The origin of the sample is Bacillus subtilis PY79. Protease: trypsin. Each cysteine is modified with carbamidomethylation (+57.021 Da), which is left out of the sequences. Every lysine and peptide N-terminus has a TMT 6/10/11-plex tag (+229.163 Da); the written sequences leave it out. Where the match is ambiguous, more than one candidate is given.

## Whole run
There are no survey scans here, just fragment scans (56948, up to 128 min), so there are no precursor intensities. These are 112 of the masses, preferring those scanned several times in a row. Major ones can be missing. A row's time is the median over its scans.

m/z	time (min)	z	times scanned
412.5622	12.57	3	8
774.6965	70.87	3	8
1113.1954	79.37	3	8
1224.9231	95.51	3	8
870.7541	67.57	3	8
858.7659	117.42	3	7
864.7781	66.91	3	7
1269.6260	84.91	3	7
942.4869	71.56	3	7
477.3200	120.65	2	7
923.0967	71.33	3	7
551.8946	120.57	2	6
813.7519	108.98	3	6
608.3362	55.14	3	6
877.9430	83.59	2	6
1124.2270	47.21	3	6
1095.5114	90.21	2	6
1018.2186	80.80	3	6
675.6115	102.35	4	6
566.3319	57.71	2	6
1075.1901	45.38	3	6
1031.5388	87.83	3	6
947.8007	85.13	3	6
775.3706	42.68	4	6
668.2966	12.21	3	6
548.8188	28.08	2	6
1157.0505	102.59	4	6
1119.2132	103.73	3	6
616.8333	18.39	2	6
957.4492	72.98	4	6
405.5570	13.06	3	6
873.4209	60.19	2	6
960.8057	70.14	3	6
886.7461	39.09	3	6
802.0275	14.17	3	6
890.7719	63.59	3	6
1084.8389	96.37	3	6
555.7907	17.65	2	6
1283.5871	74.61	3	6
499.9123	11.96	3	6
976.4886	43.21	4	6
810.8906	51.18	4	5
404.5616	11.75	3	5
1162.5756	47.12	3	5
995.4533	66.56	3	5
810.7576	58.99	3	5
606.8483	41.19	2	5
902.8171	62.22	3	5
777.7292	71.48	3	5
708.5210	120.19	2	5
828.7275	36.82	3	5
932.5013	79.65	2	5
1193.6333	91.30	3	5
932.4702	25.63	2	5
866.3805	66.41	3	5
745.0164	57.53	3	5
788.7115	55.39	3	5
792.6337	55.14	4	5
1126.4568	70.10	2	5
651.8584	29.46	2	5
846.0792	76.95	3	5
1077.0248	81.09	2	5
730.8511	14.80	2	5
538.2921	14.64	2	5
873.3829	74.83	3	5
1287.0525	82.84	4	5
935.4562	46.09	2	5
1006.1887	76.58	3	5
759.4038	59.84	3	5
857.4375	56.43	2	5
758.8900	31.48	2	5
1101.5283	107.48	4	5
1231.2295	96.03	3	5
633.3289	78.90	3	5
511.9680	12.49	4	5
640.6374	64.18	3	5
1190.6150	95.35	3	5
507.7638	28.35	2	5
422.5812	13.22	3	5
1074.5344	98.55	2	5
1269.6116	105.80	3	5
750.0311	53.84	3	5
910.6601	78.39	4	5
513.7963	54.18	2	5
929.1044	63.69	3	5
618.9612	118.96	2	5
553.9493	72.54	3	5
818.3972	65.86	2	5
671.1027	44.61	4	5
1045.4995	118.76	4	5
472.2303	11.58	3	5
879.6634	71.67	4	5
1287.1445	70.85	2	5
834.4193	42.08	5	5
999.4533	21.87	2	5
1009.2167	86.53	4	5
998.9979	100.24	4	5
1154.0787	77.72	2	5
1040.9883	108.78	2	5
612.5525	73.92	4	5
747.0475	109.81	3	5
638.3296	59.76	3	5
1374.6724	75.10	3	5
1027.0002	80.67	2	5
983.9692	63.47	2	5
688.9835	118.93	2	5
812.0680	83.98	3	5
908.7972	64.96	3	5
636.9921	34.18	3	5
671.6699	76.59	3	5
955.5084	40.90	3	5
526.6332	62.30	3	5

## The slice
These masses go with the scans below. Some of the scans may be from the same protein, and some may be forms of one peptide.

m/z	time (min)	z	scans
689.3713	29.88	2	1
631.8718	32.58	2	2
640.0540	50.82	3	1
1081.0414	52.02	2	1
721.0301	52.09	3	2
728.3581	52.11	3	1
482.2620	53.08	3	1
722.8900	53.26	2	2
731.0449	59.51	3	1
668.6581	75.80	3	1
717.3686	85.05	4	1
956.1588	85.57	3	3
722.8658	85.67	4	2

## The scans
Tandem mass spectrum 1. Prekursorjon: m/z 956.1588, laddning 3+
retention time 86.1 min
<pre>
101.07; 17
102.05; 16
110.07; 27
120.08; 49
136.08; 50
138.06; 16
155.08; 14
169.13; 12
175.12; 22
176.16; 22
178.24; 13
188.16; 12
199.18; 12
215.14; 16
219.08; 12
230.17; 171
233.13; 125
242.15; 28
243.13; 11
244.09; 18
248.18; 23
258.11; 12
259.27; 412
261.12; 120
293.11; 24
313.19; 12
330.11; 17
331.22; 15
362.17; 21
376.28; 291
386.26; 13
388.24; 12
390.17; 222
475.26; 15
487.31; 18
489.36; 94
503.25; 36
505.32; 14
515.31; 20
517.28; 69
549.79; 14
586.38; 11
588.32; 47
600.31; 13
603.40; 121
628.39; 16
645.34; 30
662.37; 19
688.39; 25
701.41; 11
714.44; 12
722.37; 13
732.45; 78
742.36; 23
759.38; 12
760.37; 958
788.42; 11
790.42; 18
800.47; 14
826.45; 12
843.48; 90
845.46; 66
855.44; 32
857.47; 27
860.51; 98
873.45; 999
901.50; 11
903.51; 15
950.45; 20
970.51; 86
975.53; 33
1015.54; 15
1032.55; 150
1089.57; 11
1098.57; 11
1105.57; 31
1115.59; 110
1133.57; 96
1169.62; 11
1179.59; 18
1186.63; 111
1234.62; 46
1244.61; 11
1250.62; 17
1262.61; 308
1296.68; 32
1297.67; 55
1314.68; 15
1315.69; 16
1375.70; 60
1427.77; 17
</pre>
Top hit: TGEAGDLPYEILQAM[Oxidation]GDQENIK
Conf.: 0.99
Protein: PTS system glucose-specific EIICBA component (ptsG, P20166)
Fragment assignments:
y1 +K	376.28
y2 +I	489.36
y3 +N	603.40
y4 +E	732.45
y5 +Q	860.51
y6 +D	975.53
y7 +G	1032.55
y8 +M[Oxidation]	1179.59
y9 +A	1250.62
b1 +T	331.22
b2 +G	388.24
b3 +E	517.28
b4 +A	588.32
b5 +G	645.34
b6 +D	760.37
b7 +L	873.45
b8 +P	970.51
b9 +Y	1133.57
b10 +E	1262.61
b11 +I	1375.70
y3-NH3	586.38
y4-H2O	714.44
y5-NH3	843.48
y8-CH4SO	1115.59
y9-CH4SO	1186.63
y11-CH4SO	1427.77
b6-H2O	742.36
b7-H2O	855.44
b10-H2O	1244.61
a7	845.46
a9	1105.57
a10	1234.62
int EI-CO	215.14
int AM[Oxidation]	219.08
int PY-CO	233.13
int LQ	242.15
int EI	243.13
int DQ	244.09
int QE	258.11
int PY	261.12
int YE	293.11
int LQA	313.19
int PYE	390.17
int LPYE	503.25
imm(Q)	101.07
imm(E)	102.05
imm(Y)	136.08
tag ion	230.17

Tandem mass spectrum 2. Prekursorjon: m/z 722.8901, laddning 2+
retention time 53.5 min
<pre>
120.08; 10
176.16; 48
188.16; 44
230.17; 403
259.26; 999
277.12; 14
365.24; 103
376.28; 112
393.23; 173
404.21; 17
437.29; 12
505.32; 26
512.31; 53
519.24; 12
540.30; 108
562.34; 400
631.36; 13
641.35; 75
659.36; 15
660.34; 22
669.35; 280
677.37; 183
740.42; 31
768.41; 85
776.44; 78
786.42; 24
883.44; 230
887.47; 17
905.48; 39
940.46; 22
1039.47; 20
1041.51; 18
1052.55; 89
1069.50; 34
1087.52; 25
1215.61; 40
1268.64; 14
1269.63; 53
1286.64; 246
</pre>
Top hit: YFEVN[Deamidated]GEK
Conf.: 0.99
Protein: Uncharacterized protein YkuJ (ykuJ, O34588)
Fragment assignments:
y1 +K	376.28
y2 +E	505.32
y3 +G	562.34
y4 +N[Deamidated]	677.37
y5 +V	776.44
y6 +E	905.48
y7 +F	1052.55
b1 +Y	393.23
b2 +F	540.30
b3 +E	669.35
b4 +V	768.41
b5 +N[Deamidated]	883.44
b6 +G	940.46
b7 +E	1069.50
y4-H2O	659.36
y4-NH3	660.34
y6-H2O	887.47
a1	365.24
a2	512.31
a3	641.35
a4	740.42
a7	1041.51
int FE	277.12
imm(F)	120.08
tag ion	230.17

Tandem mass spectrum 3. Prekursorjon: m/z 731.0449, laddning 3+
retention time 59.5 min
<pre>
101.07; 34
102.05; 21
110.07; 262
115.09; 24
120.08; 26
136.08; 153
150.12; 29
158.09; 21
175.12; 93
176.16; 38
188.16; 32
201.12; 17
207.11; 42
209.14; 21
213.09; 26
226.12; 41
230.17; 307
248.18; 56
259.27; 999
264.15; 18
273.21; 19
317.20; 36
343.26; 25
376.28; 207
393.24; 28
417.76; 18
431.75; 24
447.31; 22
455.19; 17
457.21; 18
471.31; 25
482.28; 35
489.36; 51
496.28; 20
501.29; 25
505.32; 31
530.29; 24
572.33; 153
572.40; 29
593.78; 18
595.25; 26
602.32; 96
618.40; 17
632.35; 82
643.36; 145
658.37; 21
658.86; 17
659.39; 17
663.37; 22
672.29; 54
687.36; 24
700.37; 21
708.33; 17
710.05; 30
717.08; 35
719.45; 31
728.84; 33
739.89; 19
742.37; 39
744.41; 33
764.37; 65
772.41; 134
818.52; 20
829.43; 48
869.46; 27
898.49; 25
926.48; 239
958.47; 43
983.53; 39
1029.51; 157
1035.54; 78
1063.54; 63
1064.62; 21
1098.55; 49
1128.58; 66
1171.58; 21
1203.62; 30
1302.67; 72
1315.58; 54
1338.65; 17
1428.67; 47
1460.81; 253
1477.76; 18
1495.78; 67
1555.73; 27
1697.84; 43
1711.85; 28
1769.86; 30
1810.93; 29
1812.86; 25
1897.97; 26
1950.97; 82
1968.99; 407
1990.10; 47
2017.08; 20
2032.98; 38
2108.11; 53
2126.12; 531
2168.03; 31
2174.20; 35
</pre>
Top hit: LQGDEPGHVAEAADHIFR
Conf.: 0.99
Protein: Galactose-1-phosphate uridylyltransferase (galT, P39575)
Fragment assignments:
y1 +R	175.12
y4 +HIF	572.33
y5 +D	687.36
y7 +AA	829.43
y8 +E	958.47
y9 +A	1029.51
y10 +V	1128.58
b1 +L	343.26
b2 +Q	471.31
b4 +GD	643.36
b5 +E	772.41
b6 +P	869.46
b7 +G	926.48
b8 +H	1063.54
y1-NH3	158.09
a5	744.41
a7	898.49
a8	1035.54
imm(Q)	101.07
imm(E)	102.05
imm(H)	110.07
imm(F)	120.08
tag ion	230.17

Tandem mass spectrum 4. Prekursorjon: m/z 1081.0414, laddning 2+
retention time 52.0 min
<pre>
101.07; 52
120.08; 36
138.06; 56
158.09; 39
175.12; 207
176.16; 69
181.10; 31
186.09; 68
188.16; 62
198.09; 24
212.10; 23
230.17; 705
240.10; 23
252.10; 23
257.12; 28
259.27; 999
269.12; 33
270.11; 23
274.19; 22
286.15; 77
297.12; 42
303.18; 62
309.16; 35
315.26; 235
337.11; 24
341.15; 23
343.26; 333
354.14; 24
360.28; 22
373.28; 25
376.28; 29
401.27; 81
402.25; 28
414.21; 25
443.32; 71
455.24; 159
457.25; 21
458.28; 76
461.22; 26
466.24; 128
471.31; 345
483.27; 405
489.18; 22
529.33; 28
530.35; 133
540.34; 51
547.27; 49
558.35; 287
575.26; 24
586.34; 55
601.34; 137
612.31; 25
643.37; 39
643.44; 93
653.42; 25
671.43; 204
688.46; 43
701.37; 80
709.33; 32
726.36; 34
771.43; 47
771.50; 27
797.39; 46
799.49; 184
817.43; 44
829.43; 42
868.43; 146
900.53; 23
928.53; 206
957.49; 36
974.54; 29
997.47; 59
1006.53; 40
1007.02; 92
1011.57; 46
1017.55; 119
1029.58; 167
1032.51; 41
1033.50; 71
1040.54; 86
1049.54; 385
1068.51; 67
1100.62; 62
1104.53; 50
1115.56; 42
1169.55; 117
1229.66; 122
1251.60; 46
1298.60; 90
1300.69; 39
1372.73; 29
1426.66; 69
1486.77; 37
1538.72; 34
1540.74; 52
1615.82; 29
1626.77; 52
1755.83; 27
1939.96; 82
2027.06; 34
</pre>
Top hit: LQSLQETAEAANEPM[Oxidation]QR
Conf.: 0.99
Protein: Uncharacterized protein YkuJ (ykuJ, O34588)
Fragment assignments:
y1 +R	175.12
y2 +Q	303.18
y4 +PM[Oxidation]	547.27
b1 +L	343.26
b2 +Q	471.31
b3 +S	558.35
b4 +L	671.43
b5 +Q	799.49
b6 +E	928.53
b7 +T	1029.58
b8 +A	1100.62
b9 +E	1229.66
b10 +A	1300.69
y1-NH3	158.09
y2-NH3	286.15
y4-CH4SO	483.27
y5-CH4SO	612.31
y6-CH4SO	726.36
y7-CH4SO	797.39
y8-CH4SO	868.43
y9-CH4SO	997.47
y10-CH4SO	1068.51
y11-CH4SO	1169.55
y12-CH4SO	1298.60
y13-CH4SO	1426.66
y15-CH4SO	1626.77
b3-H2O	540.34
b4-H2O	653.42
b7-H2O	1011.57
a1	315.26
a2	443.32
a3	530.35
a4	643.44
a5	771.50
a6	900.53
int AAN	257.12
int NEP	341.15
imm(Q)	101.07
tag ion	230.17

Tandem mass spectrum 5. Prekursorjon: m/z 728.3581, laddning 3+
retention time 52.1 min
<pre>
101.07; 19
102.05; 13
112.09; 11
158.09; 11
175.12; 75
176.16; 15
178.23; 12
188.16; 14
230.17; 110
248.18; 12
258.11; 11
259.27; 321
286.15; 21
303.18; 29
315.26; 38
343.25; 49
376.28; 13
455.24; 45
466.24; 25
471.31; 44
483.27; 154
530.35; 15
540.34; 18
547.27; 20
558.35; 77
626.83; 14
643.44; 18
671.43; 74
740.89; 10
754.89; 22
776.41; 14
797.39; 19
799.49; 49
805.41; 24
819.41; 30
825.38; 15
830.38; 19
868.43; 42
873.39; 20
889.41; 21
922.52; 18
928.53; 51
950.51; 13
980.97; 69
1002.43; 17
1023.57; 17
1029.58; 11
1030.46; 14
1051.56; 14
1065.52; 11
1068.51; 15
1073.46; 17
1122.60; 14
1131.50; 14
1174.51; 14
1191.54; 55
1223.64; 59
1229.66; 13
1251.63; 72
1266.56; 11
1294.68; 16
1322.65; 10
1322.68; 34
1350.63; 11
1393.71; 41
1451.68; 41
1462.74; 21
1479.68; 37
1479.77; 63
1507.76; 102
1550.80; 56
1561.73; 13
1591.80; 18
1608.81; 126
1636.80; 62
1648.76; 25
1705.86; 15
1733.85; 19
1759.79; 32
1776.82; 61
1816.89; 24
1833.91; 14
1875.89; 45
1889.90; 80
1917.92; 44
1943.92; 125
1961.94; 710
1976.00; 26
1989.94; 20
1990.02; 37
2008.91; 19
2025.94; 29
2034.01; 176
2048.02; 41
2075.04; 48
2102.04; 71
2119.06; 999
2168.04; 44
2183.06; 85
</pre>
Compared with scan 4, this peptide measures about 21.98 Da heavier. Shared peaks include scan 4's b3, b4, b5, b6, b7, y1, y2 and y4. Shifted by that mass: that scan's b9 to 1251.63, b10 to 1322.68.
Top hit: LQSLQETAEAANEPM[Oxidation]QR + a sodium ion in place of a proton (+21.982 Da) (site open)
Conf.: 0.90
Protein: Uncharacterized protein YkuJ (ykuJ, O34588)
Fragment assignments:
y1 +R	175.12
y2 +Q	303.18
y4 +PM[Oxidation]	547.27
b1 +L	343.25
b2 +Q	471.31
b3 +S	558.35
b4 +L	671.43
b5 +Q	799.49
b6 +E	928.53
b7 +T	1029.58
b9 +AE[Cation:Na]	1251.63
b10 +A	1322.68
b11 +A	1393.71
b12 +N	1507.76
b13 +E	1636.80
b14 +P	1733.85
y1-NH3	158.09
y2-NH3	286.15
y4-CH4SO	483.27
y7-CH4SO	797.39
y8-CH4SO	868.43
y11-CH4SO	1191.54
y14-CH4SO	1561.73
y15-CH4SO	1648.76
y16-CH4SO	1776.82
b3-H2O	540.34
b15-CH4SO	1816.89
a1	315.26
a3	530.35
a4	643.44
a9	1223.64
a10	1294.68
a12	1479.77
a13	1608.81
a14	1705.86
p	2183.06
imm(Q)	101.07
imm(E)	102.05
imm(R-NH3)	112.09
tag ion	230.17

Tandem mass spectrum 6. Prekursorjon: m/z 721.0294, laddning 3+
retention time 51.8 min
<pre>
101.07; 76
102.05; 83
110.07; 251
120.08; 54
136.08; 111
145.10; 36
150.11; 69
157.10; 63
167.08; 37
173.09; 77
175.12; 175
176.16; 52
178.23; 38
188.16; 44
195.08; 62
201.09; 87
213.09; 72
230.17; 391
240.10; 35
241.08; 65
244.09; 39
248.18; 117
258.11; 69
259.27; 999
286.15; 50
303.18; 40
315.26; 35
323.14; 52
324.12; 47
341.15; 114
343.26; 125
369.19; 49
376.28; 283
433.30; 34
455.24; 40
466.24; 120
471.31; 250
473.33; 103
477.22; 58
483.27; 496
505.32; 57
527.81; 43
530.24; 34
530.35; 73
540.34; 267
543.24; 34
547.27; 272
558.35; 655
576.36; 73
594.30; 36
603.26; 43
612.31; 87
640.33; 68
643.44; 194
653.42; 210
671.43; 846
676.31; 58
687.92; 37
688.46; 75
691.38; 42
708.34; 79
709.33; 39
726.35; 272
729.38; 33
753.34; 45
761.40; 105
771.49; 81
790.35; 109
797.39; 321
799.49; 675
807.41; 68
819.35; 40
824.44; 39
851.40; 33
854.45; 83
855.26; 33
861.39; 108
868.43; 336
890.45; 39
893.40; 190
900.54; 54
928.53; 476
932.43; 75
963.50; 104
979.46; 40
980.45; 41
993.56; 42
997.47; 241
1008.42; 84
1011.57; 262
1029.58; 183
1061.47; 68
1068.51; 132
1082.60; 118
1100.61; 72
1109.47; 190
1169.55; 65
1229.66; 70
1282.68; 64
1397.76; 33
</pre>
Same neutral mass as scan 4, in a different charge state and at about the same time. Shared peaks include scan 4's b5, b6, b7, b8, b9, y1, y2 and y4.
Top hit: LQSLQETAEAANEPM[Oxidation]QR
Conf.: 0.99
Protein: Uncharacterized protein YkuJ (ykuJ, O34588)
Fragment assignments:
y1 +R	175.12
y2 +Q	303.18
y4 +PM[Oxidation]	547.27
y5 +E	676.31
y6 +N	790.35
y7 +A	861.39
y8 +A	932.43
y9 +E	1061.47
b1 +L	343.26
b2 +Q	471.31
b3 +S	558.35
b4 +L	671.43
b5 +Q	799.49
b6 +E	928.53
b7 +T	1029.58
b8 +A	1100.61
b9 +E	1229.66
y2-NH3	286.15
y4-CH4SO	483.27
y4-NH3	530.24
y5-CH4SO	612.31
y6-CH4SO	726.35
y7-CH4SO	797.39
y8-CH4SO	868.43
y9-CH4SO	997.47
y10-CH4SO	1068.51
y11-CH4SO	1169.55
b3-H2O	540.34
b4-H2O	653.42
b7-H2O	1011.57
b8-H2O	1082.60
b10-H2O	1282.68
a1	315.26
a3	530.35
a4	643.44
a5	771.49
a6	900.54
int TA-CO	145.10
int TA	173.09
int AE	201.09
int QE-H2O	240.10
int NE	244.09
int QE	258.11
int NEP-H2O	323.14
int NEP	341.15
imm(Q)	101.07
imm(E)	102.05
tag ion	230.17

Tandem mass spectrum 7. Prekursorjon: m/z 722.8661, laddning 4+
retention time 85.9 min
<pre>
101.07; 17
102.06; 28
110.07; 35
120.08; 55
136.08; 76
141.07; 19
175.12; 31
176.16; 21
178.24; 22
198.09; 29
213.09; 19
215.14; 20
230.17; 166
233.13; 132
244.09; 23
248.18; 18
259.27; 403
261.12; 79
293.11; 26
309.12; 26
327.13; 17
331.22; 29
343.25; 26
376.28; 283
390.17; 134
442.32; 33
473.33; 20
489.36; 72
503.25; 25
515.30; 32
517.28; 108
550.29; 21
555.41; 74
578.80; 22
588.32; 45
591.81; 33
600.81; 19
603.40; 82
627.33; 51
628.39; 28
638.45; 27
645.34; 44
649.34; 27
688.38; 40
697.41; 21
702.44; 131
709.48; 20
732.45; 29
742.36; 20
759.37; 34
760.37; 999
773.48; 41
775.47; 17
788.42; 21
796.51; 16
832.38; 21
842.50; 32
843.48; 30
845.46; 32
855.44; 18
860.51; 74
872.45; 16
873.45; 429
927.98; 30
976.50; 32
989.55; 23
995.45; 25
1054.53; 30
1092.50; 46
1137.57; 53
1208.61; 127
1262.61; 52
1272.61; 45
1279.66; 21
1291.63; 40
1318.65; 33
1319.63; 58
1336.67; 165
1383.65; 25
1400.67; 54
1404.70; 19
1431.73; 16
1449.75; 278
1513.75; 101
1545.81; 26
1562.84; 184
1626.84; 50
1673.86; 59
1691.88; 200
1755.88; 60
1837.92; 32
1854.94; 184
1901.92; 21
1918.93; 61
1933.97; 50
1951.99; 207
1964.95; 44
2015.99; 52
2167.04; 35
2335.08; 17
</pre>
Compared with scan 1, the neutral mass is about 21.98 Da heavier. Shared peaks include that scan's b6, b7, b10, y1, y2, y3, y4 and y5. Moved by the same mass: that scan's y7 to 1054.53, y9 to 1272.61.
Top hit: TGEAGDLPYEILQAM[Oxidation]GDQENIK + a sodium ion in place of a proton (+21.982 Da) (site open)
Conf.: 0.90
Protein: PTS system glucose-specific EIICBA component (ptsG, P20166)
Fragment assignments:
y1 +K	376.28
y2 +I	489.36
y3 +N	603.40
y4 +E	732.45
y5 +Q	860.51
y7 +GD[Cation:Na]	1054.53
y9 +AM[Oxidation]	1272.61
y10 +Q	1400.67
y11 +L	1513.75
y12 +I	1626.84
y13 +E	1755.88
y14 +Y	1918.93
y15 +P	2015.99
b1 +T	331.22
b3 +GE	517.28
b4 +A	588.32
b5 +G	645.34
b6 +D	760.37
b7 +L	873.45
b10 +PYE	1262.61
y5-H2O	842.50
y5-NH3	843.48
y8-CH4SO	1137.57
y9-CH4SO	1208.61
y10-CH4SO	1336.67
y10-NH3	1383.65
y11-CH4SO	1449.75
y12-CH4SO	1562.84
y13-CH4SO	1691.88
y14-CH4SO	1854.94
y14-NH3	1901.92
y15-CH4SO	1951.99
b5-H2O	627.33
b6-H2O	742.36
b7-H2O	855.44
b17-CH4SO	1964.95
a7	845.46
int PY-CO	233.13
int EN	244.09
int PY	261.12
int YE	293.11
int PYE	390.17
int LPYE	503.25
imm(Q)	101.07
imm(E)	102.06
imm(Y)	136.08
tag ion	230.17

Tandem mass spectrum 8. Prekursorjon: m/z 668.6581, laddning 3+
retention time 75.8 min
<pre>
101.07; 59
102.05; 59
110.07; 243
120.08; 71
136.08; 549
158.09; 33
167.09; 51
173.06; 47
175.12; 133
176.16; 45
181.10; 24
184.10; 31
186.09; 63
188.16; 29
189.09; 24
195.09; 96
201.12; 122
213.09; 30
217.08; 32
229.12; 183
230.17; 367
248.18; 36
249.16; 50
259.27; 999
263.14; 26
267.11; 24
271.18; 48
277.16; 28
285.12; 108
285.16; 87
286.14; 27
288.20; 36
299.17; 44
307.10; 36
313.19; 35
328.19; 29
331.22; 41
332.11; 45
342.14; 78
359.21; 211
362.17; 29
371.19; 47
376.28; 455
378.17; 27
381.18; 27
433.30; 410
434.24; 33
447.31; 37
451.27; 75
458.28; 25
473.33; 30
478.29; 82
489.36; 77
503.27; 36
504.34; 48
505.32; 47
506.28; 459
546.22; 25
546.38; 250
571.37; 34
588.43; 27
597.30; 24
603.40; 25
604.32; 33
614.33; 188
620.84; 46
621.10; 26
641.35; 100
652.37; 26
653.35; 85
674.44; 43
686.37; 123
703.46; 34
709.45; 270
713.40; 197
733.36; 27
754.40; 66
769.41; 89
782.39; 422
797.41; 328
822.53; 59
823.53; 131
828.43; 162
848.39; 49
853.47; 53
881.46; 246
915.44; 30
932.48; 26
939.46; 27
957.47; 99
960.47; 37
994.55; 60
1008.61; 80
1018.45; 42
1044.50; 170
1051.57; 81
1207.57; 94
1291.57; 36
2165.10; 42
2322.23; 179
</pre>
Top hit: EFYQYSEDVYYIR
Conf.: 0.99
Protein: Galactose-1-phosphate uridylyltransferase (galT, P39575)
Fragment assignments:
y1 +R	175.12
y2 +I	288.20
y3 +Y	451.27
y4 +Y	614.33
y5 +V	713.40
y6 +D	828.43
y7 +E	957.47
y8 +S	1044.50
y9 +Y	1207.57
b1 +E	359.21
b2 +F	506.28
b4 +YQ	797.41
b5 +Y	960.47
b8 +SED	1291.57
y1-NH3	158.09
y2-NH3	271.18
y3-NH3	434.24
y4-NH3	597.30
y7-H2O	939.46
a1	331.22
a2	478.29
a3	641.35
a4	769.41
a5	932.48
int SED	332.11
int DVY	378.17
imm(Q)	101.07
imm(E)	102.05
imm(F)	120.08
imm(Y)	136.08
tag ion	230.17

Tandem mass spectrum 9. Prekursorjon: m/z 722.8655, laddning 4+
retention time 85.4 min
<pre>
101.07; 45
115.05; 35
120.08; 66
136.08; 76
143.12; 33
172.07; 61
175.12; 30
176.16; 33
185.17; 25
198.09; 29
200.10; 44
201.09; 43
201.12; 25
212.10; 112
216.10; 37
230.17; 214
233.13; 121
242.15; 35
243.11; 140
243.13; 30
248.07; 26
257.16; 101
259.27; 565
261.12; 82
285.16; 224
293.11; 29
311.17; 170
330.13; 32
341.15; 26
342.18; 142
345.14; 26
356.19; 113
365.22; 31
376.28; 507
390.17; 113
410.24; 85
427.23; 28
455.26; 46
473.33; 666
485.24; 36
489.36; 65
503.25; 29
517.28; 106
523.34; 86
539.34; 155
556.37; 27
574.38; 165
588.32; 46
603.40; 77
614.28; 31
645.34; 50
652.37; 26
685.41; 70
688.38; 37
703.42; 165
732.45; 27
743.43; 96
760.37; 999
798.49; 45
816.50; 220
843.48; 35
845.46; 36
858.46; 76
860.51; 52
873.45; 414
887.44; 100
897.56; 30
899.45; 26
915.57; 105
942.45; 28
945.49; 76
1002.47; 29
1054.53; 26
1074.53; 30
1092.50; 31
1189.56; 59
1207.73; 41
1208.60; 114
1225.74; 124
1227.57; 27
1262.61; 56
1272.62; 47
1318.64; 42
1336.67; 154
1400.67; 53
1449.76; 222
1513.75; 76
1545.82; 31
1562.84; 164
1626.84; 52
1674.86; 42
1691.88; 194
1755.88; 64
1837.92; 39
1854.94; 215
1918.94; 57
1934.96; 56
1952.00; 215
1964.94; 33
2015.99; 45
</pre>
The same precursor as scan 7. Recurring here: that scan's y7, y9, y10, y11, y12, y13, y14 and y15.
Top hit: TGEAGDLPYEILQAM[Oxidation]GDQENIK plus a sodium ion in place of a proton (+21.982 Da), site not determined
Conf.: 0.90
Protein: PTS system glucose-specific EIICBA component (ptsG, P20166)
Fragment assignments:
y1 +K	376.28
y2 +I	489.36
y3 +N	603.40
y4 +E	732.45
y5 +Q	860.51
y7 +GD[Cation:Na]	1054.53
y9 +AM[Oxidation]	1272.62
y10 +Q	1400.67
y11 +L	1513.75
y12 +I	1626.84
y13 +E	1755.88
y14 +Y	1918.94
y15 +P	2015.99
b3 +TGE	517.28
b4 +A	588.32
b5 +G	645.34
b6 +D	760.37
b7 +L	873.45
b10 +PYE	1262.61
y5-NH3	843.48
y9-CH4SO	1208.60
y10-CH4SO	1336.67
y11-CH4SO	1449.76
y12-CH4SO	1562.84
y13-CH4SO	1691.88
y14-CH4SO	1854.94
y15-CH4SO	1952.00
b17-CH4SO	1964.94
a7	845.46
int PYE	390.17
int QENI	485.24
int LPYE	503.25
imm(Q)	101.07
imm(Y)	136.08
tag ion	230.17

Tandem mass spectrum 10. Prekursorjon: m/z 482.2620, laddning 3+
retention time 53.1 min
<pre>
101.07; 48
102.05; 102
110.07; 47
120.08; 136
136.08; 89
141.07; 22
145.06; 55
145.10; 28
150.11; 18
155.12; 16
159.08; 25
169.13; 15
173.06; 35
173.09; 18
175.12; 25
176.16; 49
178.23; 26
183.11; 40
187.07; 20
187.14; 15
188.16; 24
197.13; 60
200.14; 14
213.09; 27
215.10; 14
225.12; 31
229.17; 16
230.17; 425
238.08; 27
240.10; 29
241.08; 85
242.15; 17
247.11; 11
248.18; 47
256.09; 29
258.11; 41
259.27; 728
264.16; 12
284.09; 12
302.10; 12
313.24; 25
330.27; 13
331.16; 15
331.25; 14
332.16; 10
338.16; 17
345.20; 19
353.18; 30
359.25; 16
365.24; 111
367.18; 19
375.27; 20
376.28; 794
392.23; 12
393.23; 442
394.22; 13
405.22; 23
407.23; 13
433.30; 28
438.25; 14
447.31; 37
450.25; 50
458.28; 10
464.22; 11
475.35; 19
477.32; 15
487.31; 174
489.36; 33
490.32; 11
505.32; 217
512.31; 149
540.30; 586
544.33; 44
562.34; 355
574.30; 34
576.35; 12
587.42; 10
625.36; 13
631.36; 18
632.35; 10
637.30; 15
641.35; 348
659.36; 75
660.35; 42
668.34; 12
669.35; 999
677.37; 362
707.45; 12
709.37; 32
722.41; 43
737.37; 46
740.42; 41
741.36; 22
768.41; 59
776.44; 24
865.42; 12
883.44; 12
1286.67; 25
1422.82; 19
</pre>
Same neutral mass as scan 2, in a different charge state and at about the same time. The peaks in common include that scan's b3, b4, b5, y1, y2, y3, y4 and y5.
Top hit: YFEVN[Deamidated]GEK
Conf.: 0.99
Protein: Uncharacterized protein YkuJ (ykuJ, O34588)
Fragment assignments:
y1 +K	376.28
y2 +E	505.32
y3 +G	562.34
y4 +N[Deamidated]	677.37
y5 +V	776.44
b1 +Y	393.23
b2 +F	540.30
b3 +E	669.35
b4 +V	768.41
b5 +N[Deamidated]	883.44
y1-NH3	359.25
y2-H2O	487.31
y3-H2O	544.33
y4-H2O	659.36
y4-NH3	660.35
a1	365.24
a2	512.31
a3	641.35
a4	740.42
int N[Deamidated]G-CO	145.06
int GE-CO	159.08
int N[Deamidated]G	173.06
int GE	187.07
int VN[Deamidated]	215.10
int N[Deamidated]GE-H2O	284.09
int N[Deamidated]GE	302.10
imm(E)	102.05
imm(F)	120.08
imm(Y)	136.08
tag ion	230.17

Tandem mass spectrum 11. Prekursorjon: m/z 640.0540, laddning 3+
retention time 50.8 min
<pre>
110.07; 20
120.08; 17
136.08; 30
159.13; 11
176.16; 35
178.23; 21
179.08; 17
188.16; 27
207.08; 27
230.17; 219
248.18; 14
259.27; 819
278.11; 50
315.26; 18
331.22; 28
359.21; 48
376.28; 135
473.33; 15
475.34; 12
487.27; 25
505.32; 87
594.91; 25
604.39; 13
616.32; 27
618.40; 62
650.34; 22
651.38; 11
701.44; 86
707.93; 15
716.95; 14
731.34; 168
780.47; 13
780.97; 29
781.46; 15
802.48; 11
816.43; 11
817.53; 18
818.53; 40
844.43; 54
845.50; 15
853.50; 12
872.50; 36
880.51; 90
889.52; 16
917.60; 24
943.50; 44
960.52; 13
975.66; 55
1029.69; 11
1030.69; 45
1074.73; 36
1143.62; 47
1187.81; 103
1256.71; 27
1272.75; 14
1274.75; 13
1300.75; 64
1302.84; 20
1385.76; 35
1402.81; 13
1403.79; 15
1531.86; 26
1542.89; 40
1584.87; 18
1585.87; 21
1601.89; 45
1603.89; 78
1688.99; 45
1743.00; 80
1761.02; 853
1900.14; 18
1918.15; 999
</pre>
Top hit: EQEDIVKIEK
Conf.: 0.99
Protein: PTS system glucose-specific EIICBA component (ptsG, P20166)
Fragment assignments:
y1 +K	376.28
y2 +E	505.32
y3 +I	618.40
y4 +K	975.66
y5 +V	1074.73
y6 +I	1187.81
y7 +D	1302.84
y9++ +QE	780.47
b1 +E	359.21
b2 +Q	487.27
b3 +E	616.32
b4 +D	731.34
b5 +I	844.43
b6 +V	943.50
b7 +K	1300.75
b9 +IE	1542.89
y8-NH3++	707.93
a1	331.22
a5	816.43
a7	1272.75
p	1918.15
tag ion	230.17

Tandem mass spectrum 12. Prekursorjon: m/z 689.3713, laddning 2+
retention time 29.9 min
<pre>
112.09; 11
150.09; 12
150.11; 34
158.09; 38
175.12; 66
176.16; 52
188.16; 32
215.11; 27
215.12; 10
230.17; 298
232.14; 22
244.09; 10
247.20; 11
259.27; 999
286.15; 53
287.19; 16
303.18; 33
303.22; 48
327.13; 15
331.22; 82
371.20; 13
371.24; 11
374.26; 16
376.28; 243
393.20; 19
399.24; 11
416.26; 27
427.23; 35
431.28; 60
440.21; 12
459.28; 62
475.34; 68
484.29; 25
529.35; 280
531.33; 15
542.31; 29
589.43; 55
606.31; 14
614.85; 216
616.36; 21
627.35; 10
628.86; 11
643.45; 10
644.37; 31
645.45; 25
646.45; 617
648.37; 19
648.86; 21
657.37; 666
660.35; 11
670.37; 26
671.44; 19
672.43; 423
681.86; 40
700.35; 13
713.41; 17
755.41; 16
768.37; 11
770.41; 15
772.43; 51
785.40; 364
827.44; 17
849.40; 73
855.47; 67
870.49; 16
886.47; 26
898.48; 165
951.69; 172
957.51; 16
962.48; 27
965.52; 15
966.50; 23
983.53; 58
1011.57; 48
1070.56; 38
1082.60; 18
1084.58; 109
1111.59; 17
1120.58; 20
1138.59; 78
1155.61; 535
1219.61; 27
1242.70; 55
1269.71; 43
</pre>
Top hit: TQM[Oxidation]QDIIAGR
Conf.: 0.90
Protein: PTS system glucose-specific EIICBA component (ptsG, P20166)
Fragment assignments:
y1 +R	175.12
y2 +G	232.14
y3 +A	303.18
y4 +I	416.26
y5 +I	529.35
y6 +D	644.37
y7 +Q	772.43
b1 +T	331.22
b2 +Q	459.28
b3 +M[Oxidation]	606.31
b5 +QD	849.40
b6 +I	962.48
y1-NH3	158.09
y2-NH3	215.11
y3-NH3	286.15
y4-NH3	399.24
y6-NH3	627.35
y7-NH3	755.41
y8-CH4SO	855.47
y9-CH4SO	983.53
b3-CH4SO	542.31
b4-CH4SO	670.37
b5-CH4SO	785.40
b6-CH4SO	898.48
b7-CH4SO	1011.57
b8-CH4SO	1082.60
a1	303.22
a2	431.28
p-CH4SO++	657.37
imm(R-NH3)	112.09
tag ion	230.17

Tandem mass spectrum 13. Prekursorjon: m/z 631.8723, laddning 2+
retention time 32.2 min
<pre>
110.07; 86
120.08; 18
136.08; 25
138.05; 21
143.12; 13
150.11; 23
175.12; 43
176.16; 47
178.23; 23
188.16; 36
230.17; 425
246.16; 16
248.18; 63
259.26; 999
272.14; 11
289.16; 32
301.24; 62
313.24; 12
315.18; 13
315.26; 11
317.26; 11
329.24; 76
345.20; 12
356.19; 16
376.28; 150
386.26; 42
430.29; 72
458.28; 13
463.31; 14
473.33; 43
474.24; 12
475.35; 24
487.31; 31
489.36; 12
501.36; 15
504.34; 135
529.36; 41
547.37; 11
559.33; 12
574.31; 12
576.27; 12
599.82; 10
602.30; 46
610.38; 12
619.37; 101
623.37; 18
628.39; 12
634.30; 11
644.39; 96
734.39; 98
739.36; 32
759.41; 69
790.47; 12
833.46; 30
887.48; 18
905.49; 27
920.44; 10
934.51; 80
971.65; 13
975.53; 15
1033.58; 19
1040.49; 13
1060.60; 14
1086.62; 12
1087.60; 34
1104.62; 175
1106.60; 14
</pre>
Top hit: VTVN[Deamidated]DQK
Conf.: 0.99
Protein: PTS system glucose-specific EIICBA component (ptsG, P20166)
Fragment assignments:
y1 +K	376.28
y2 +Q	504.34
y3 +D	619.37
y4 +N[Deamidated]	734.39
y5 +V	833.46
y6 +T	934.51
b1 +V	329.24
b2 +T	430.29
b3 +V	529.36
b4 +N[Deamidated]	644.39
b5 +D	759.41
b6 +Q	887.48
y2-NH3	487.31
a1	301.24
a3	501.36
p-NH3++	623.37
tag ion	230.17

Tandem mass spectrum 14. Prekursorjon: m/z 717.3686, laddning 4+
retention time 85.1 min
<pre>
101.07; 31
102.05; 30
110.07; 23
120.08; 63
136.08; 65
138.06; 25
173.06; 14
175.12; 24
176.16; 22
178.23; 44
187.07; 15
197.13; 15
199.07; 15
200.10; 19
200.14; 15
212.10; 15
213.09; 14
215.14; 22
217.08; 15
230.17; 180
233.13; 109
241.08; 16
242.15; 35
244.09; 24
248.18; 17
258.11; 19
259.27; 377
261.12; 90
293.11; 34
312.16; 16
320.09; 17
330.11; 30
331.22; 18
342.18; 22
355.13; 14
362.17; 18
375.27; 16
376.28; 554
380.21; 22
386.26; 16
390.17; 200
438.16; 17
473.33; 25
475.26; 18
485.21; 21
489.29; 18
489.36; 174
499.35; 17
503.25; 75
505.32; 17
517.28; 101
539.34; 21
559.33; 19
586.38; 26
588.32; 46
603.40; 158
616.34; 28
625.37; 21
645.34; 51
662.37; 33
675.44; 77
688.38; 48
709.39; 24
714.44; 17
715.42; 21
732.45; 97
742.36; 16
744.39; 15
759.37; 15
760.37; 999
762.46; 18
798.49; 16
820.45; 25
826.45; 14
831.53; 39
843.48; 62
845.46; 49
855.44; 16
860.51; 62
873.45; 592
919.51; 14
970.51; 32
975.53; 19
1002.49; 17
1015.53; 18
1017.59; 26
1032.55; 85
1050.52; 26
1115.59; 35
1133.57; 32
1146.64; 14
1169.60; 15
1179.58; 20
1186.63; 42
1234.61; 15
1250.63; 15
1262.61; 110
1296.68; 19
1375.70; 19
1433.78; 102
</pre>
Same neutral mass as scan 1, at another charge. Recurring here: that scan's y2, y3, y4, y5, y6, y7, y8 and y9.
Top hit: TGEAGDLPYEILQAM[Oxidation]GDQENIK
Conf.: 0.99
Protein: PTS system glucose-specific EIICBA component (ptsG, P20166)
Fragment assignments:
y1 +K	376.28
y2 +I	489.36
y3 +N	603.40
y4 +E	732.45
y5 +Q	860.51
y6 +D	975.53
y7 +G	1032.55
y8 +M[Oxidation]	1179.58
y9 +A	1250.63
b1 +T	331.22
b3 +GE	517.28
b4 +A	588.32
b5 +G	645.34
b6 +D	760.37
b7 +L	873.45
b8 +P	970.51
b9 +Y	1133.57
b10 +E	1262.61
b11 +I	1375.70
y3-NH3	586.38
y4-H2O	714.44
y4-NH3	715.42
y5-NH3	843.48
y7-NH3	1015.53
y8-CH4SO	1115.59
y9-CH4SO	1186.63
b6-H2O	742.36
b7-H2O	855.44
a3	489.29
a7	845.46
a10	1234.61
int GD	173.06
int GE	187.07
int QA	200.10
int PY-CO	233.13
int LQ	242.15
int DQ	244.09
int QE	258.11
int PY	261.12
int YE	293.11
int M[Oxidation]GD	320.09
int PYE	390.17
int LPYE	503.25
int PYEIL	616.34
int PYEILQ	744.39
imm(Q)	101.07
imm(E)	102.05
imm(Y)	136.08
tag ion	230.17

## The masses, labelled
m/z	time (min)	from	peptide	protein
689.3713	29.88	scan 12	TQM[Oxidation]QDIIAGR	ptsG
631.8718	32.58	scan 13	VTVN[Deamidated]DQK	ptsG
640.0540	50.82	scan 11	EQEDIVKIEK	ptsG
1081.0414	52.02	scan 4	LQSLQETAEAANEPM[Oxidation]QR	ykuJ
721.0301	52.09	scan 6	LQSLQETAEAANEPM[Oxidation]QR	ykuJ
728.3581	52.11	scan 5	LQSLQETAEAANEPM[Oxidation]QR and a sodium ion in place of a proton (+21.982 Da), position not fixed by the fragments	ykuJ
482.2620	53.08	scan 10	YFEVN[Deamidated]GEK	ykuJ
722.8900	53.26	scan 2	YFEVN[Deamidated]GEK	ykuJ
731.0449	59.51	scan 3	LQGDEPGHVAEAADHIFR	galT
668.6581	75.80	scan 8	EFYQYSEDVYYIR	galT
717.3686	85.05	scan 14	TGEAGDLPYEILQAM[Oxidation]GDQENIK	ptsG
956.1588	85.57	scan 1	TGEAGDLPYEILQAM[Oxidation]GDQENIK	ptsG
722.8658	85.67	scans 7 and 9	TGEAGDLPYEILQAM[Oxidation]GDQENIK with a sodium ion in place of a proton (+21.982 Da) (unlocalised)	ptsG

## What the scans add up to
- Scans 1, 7, 9, 11, 12, 13 and 14: 4 peptides of PTS system glucose-specific EIICBA component (ptsG, P20166). These scans cover residues 435-456, 467-473, 508-517 and 690-699 of its 699 residues.
- Scans 2, 4, 5, 6 and 10: 2 peptides of Uncharacterized protein YkuJ (ykuJ, O34588). These scans cover residues 11-35 of its 79 residues.
- Scans 3 and 8: 2 peptides of Galactose-1-phosphate uridylyltransferase (galT, P39575). These scans cover residues 117-129 and 316-333 of its 513 residues.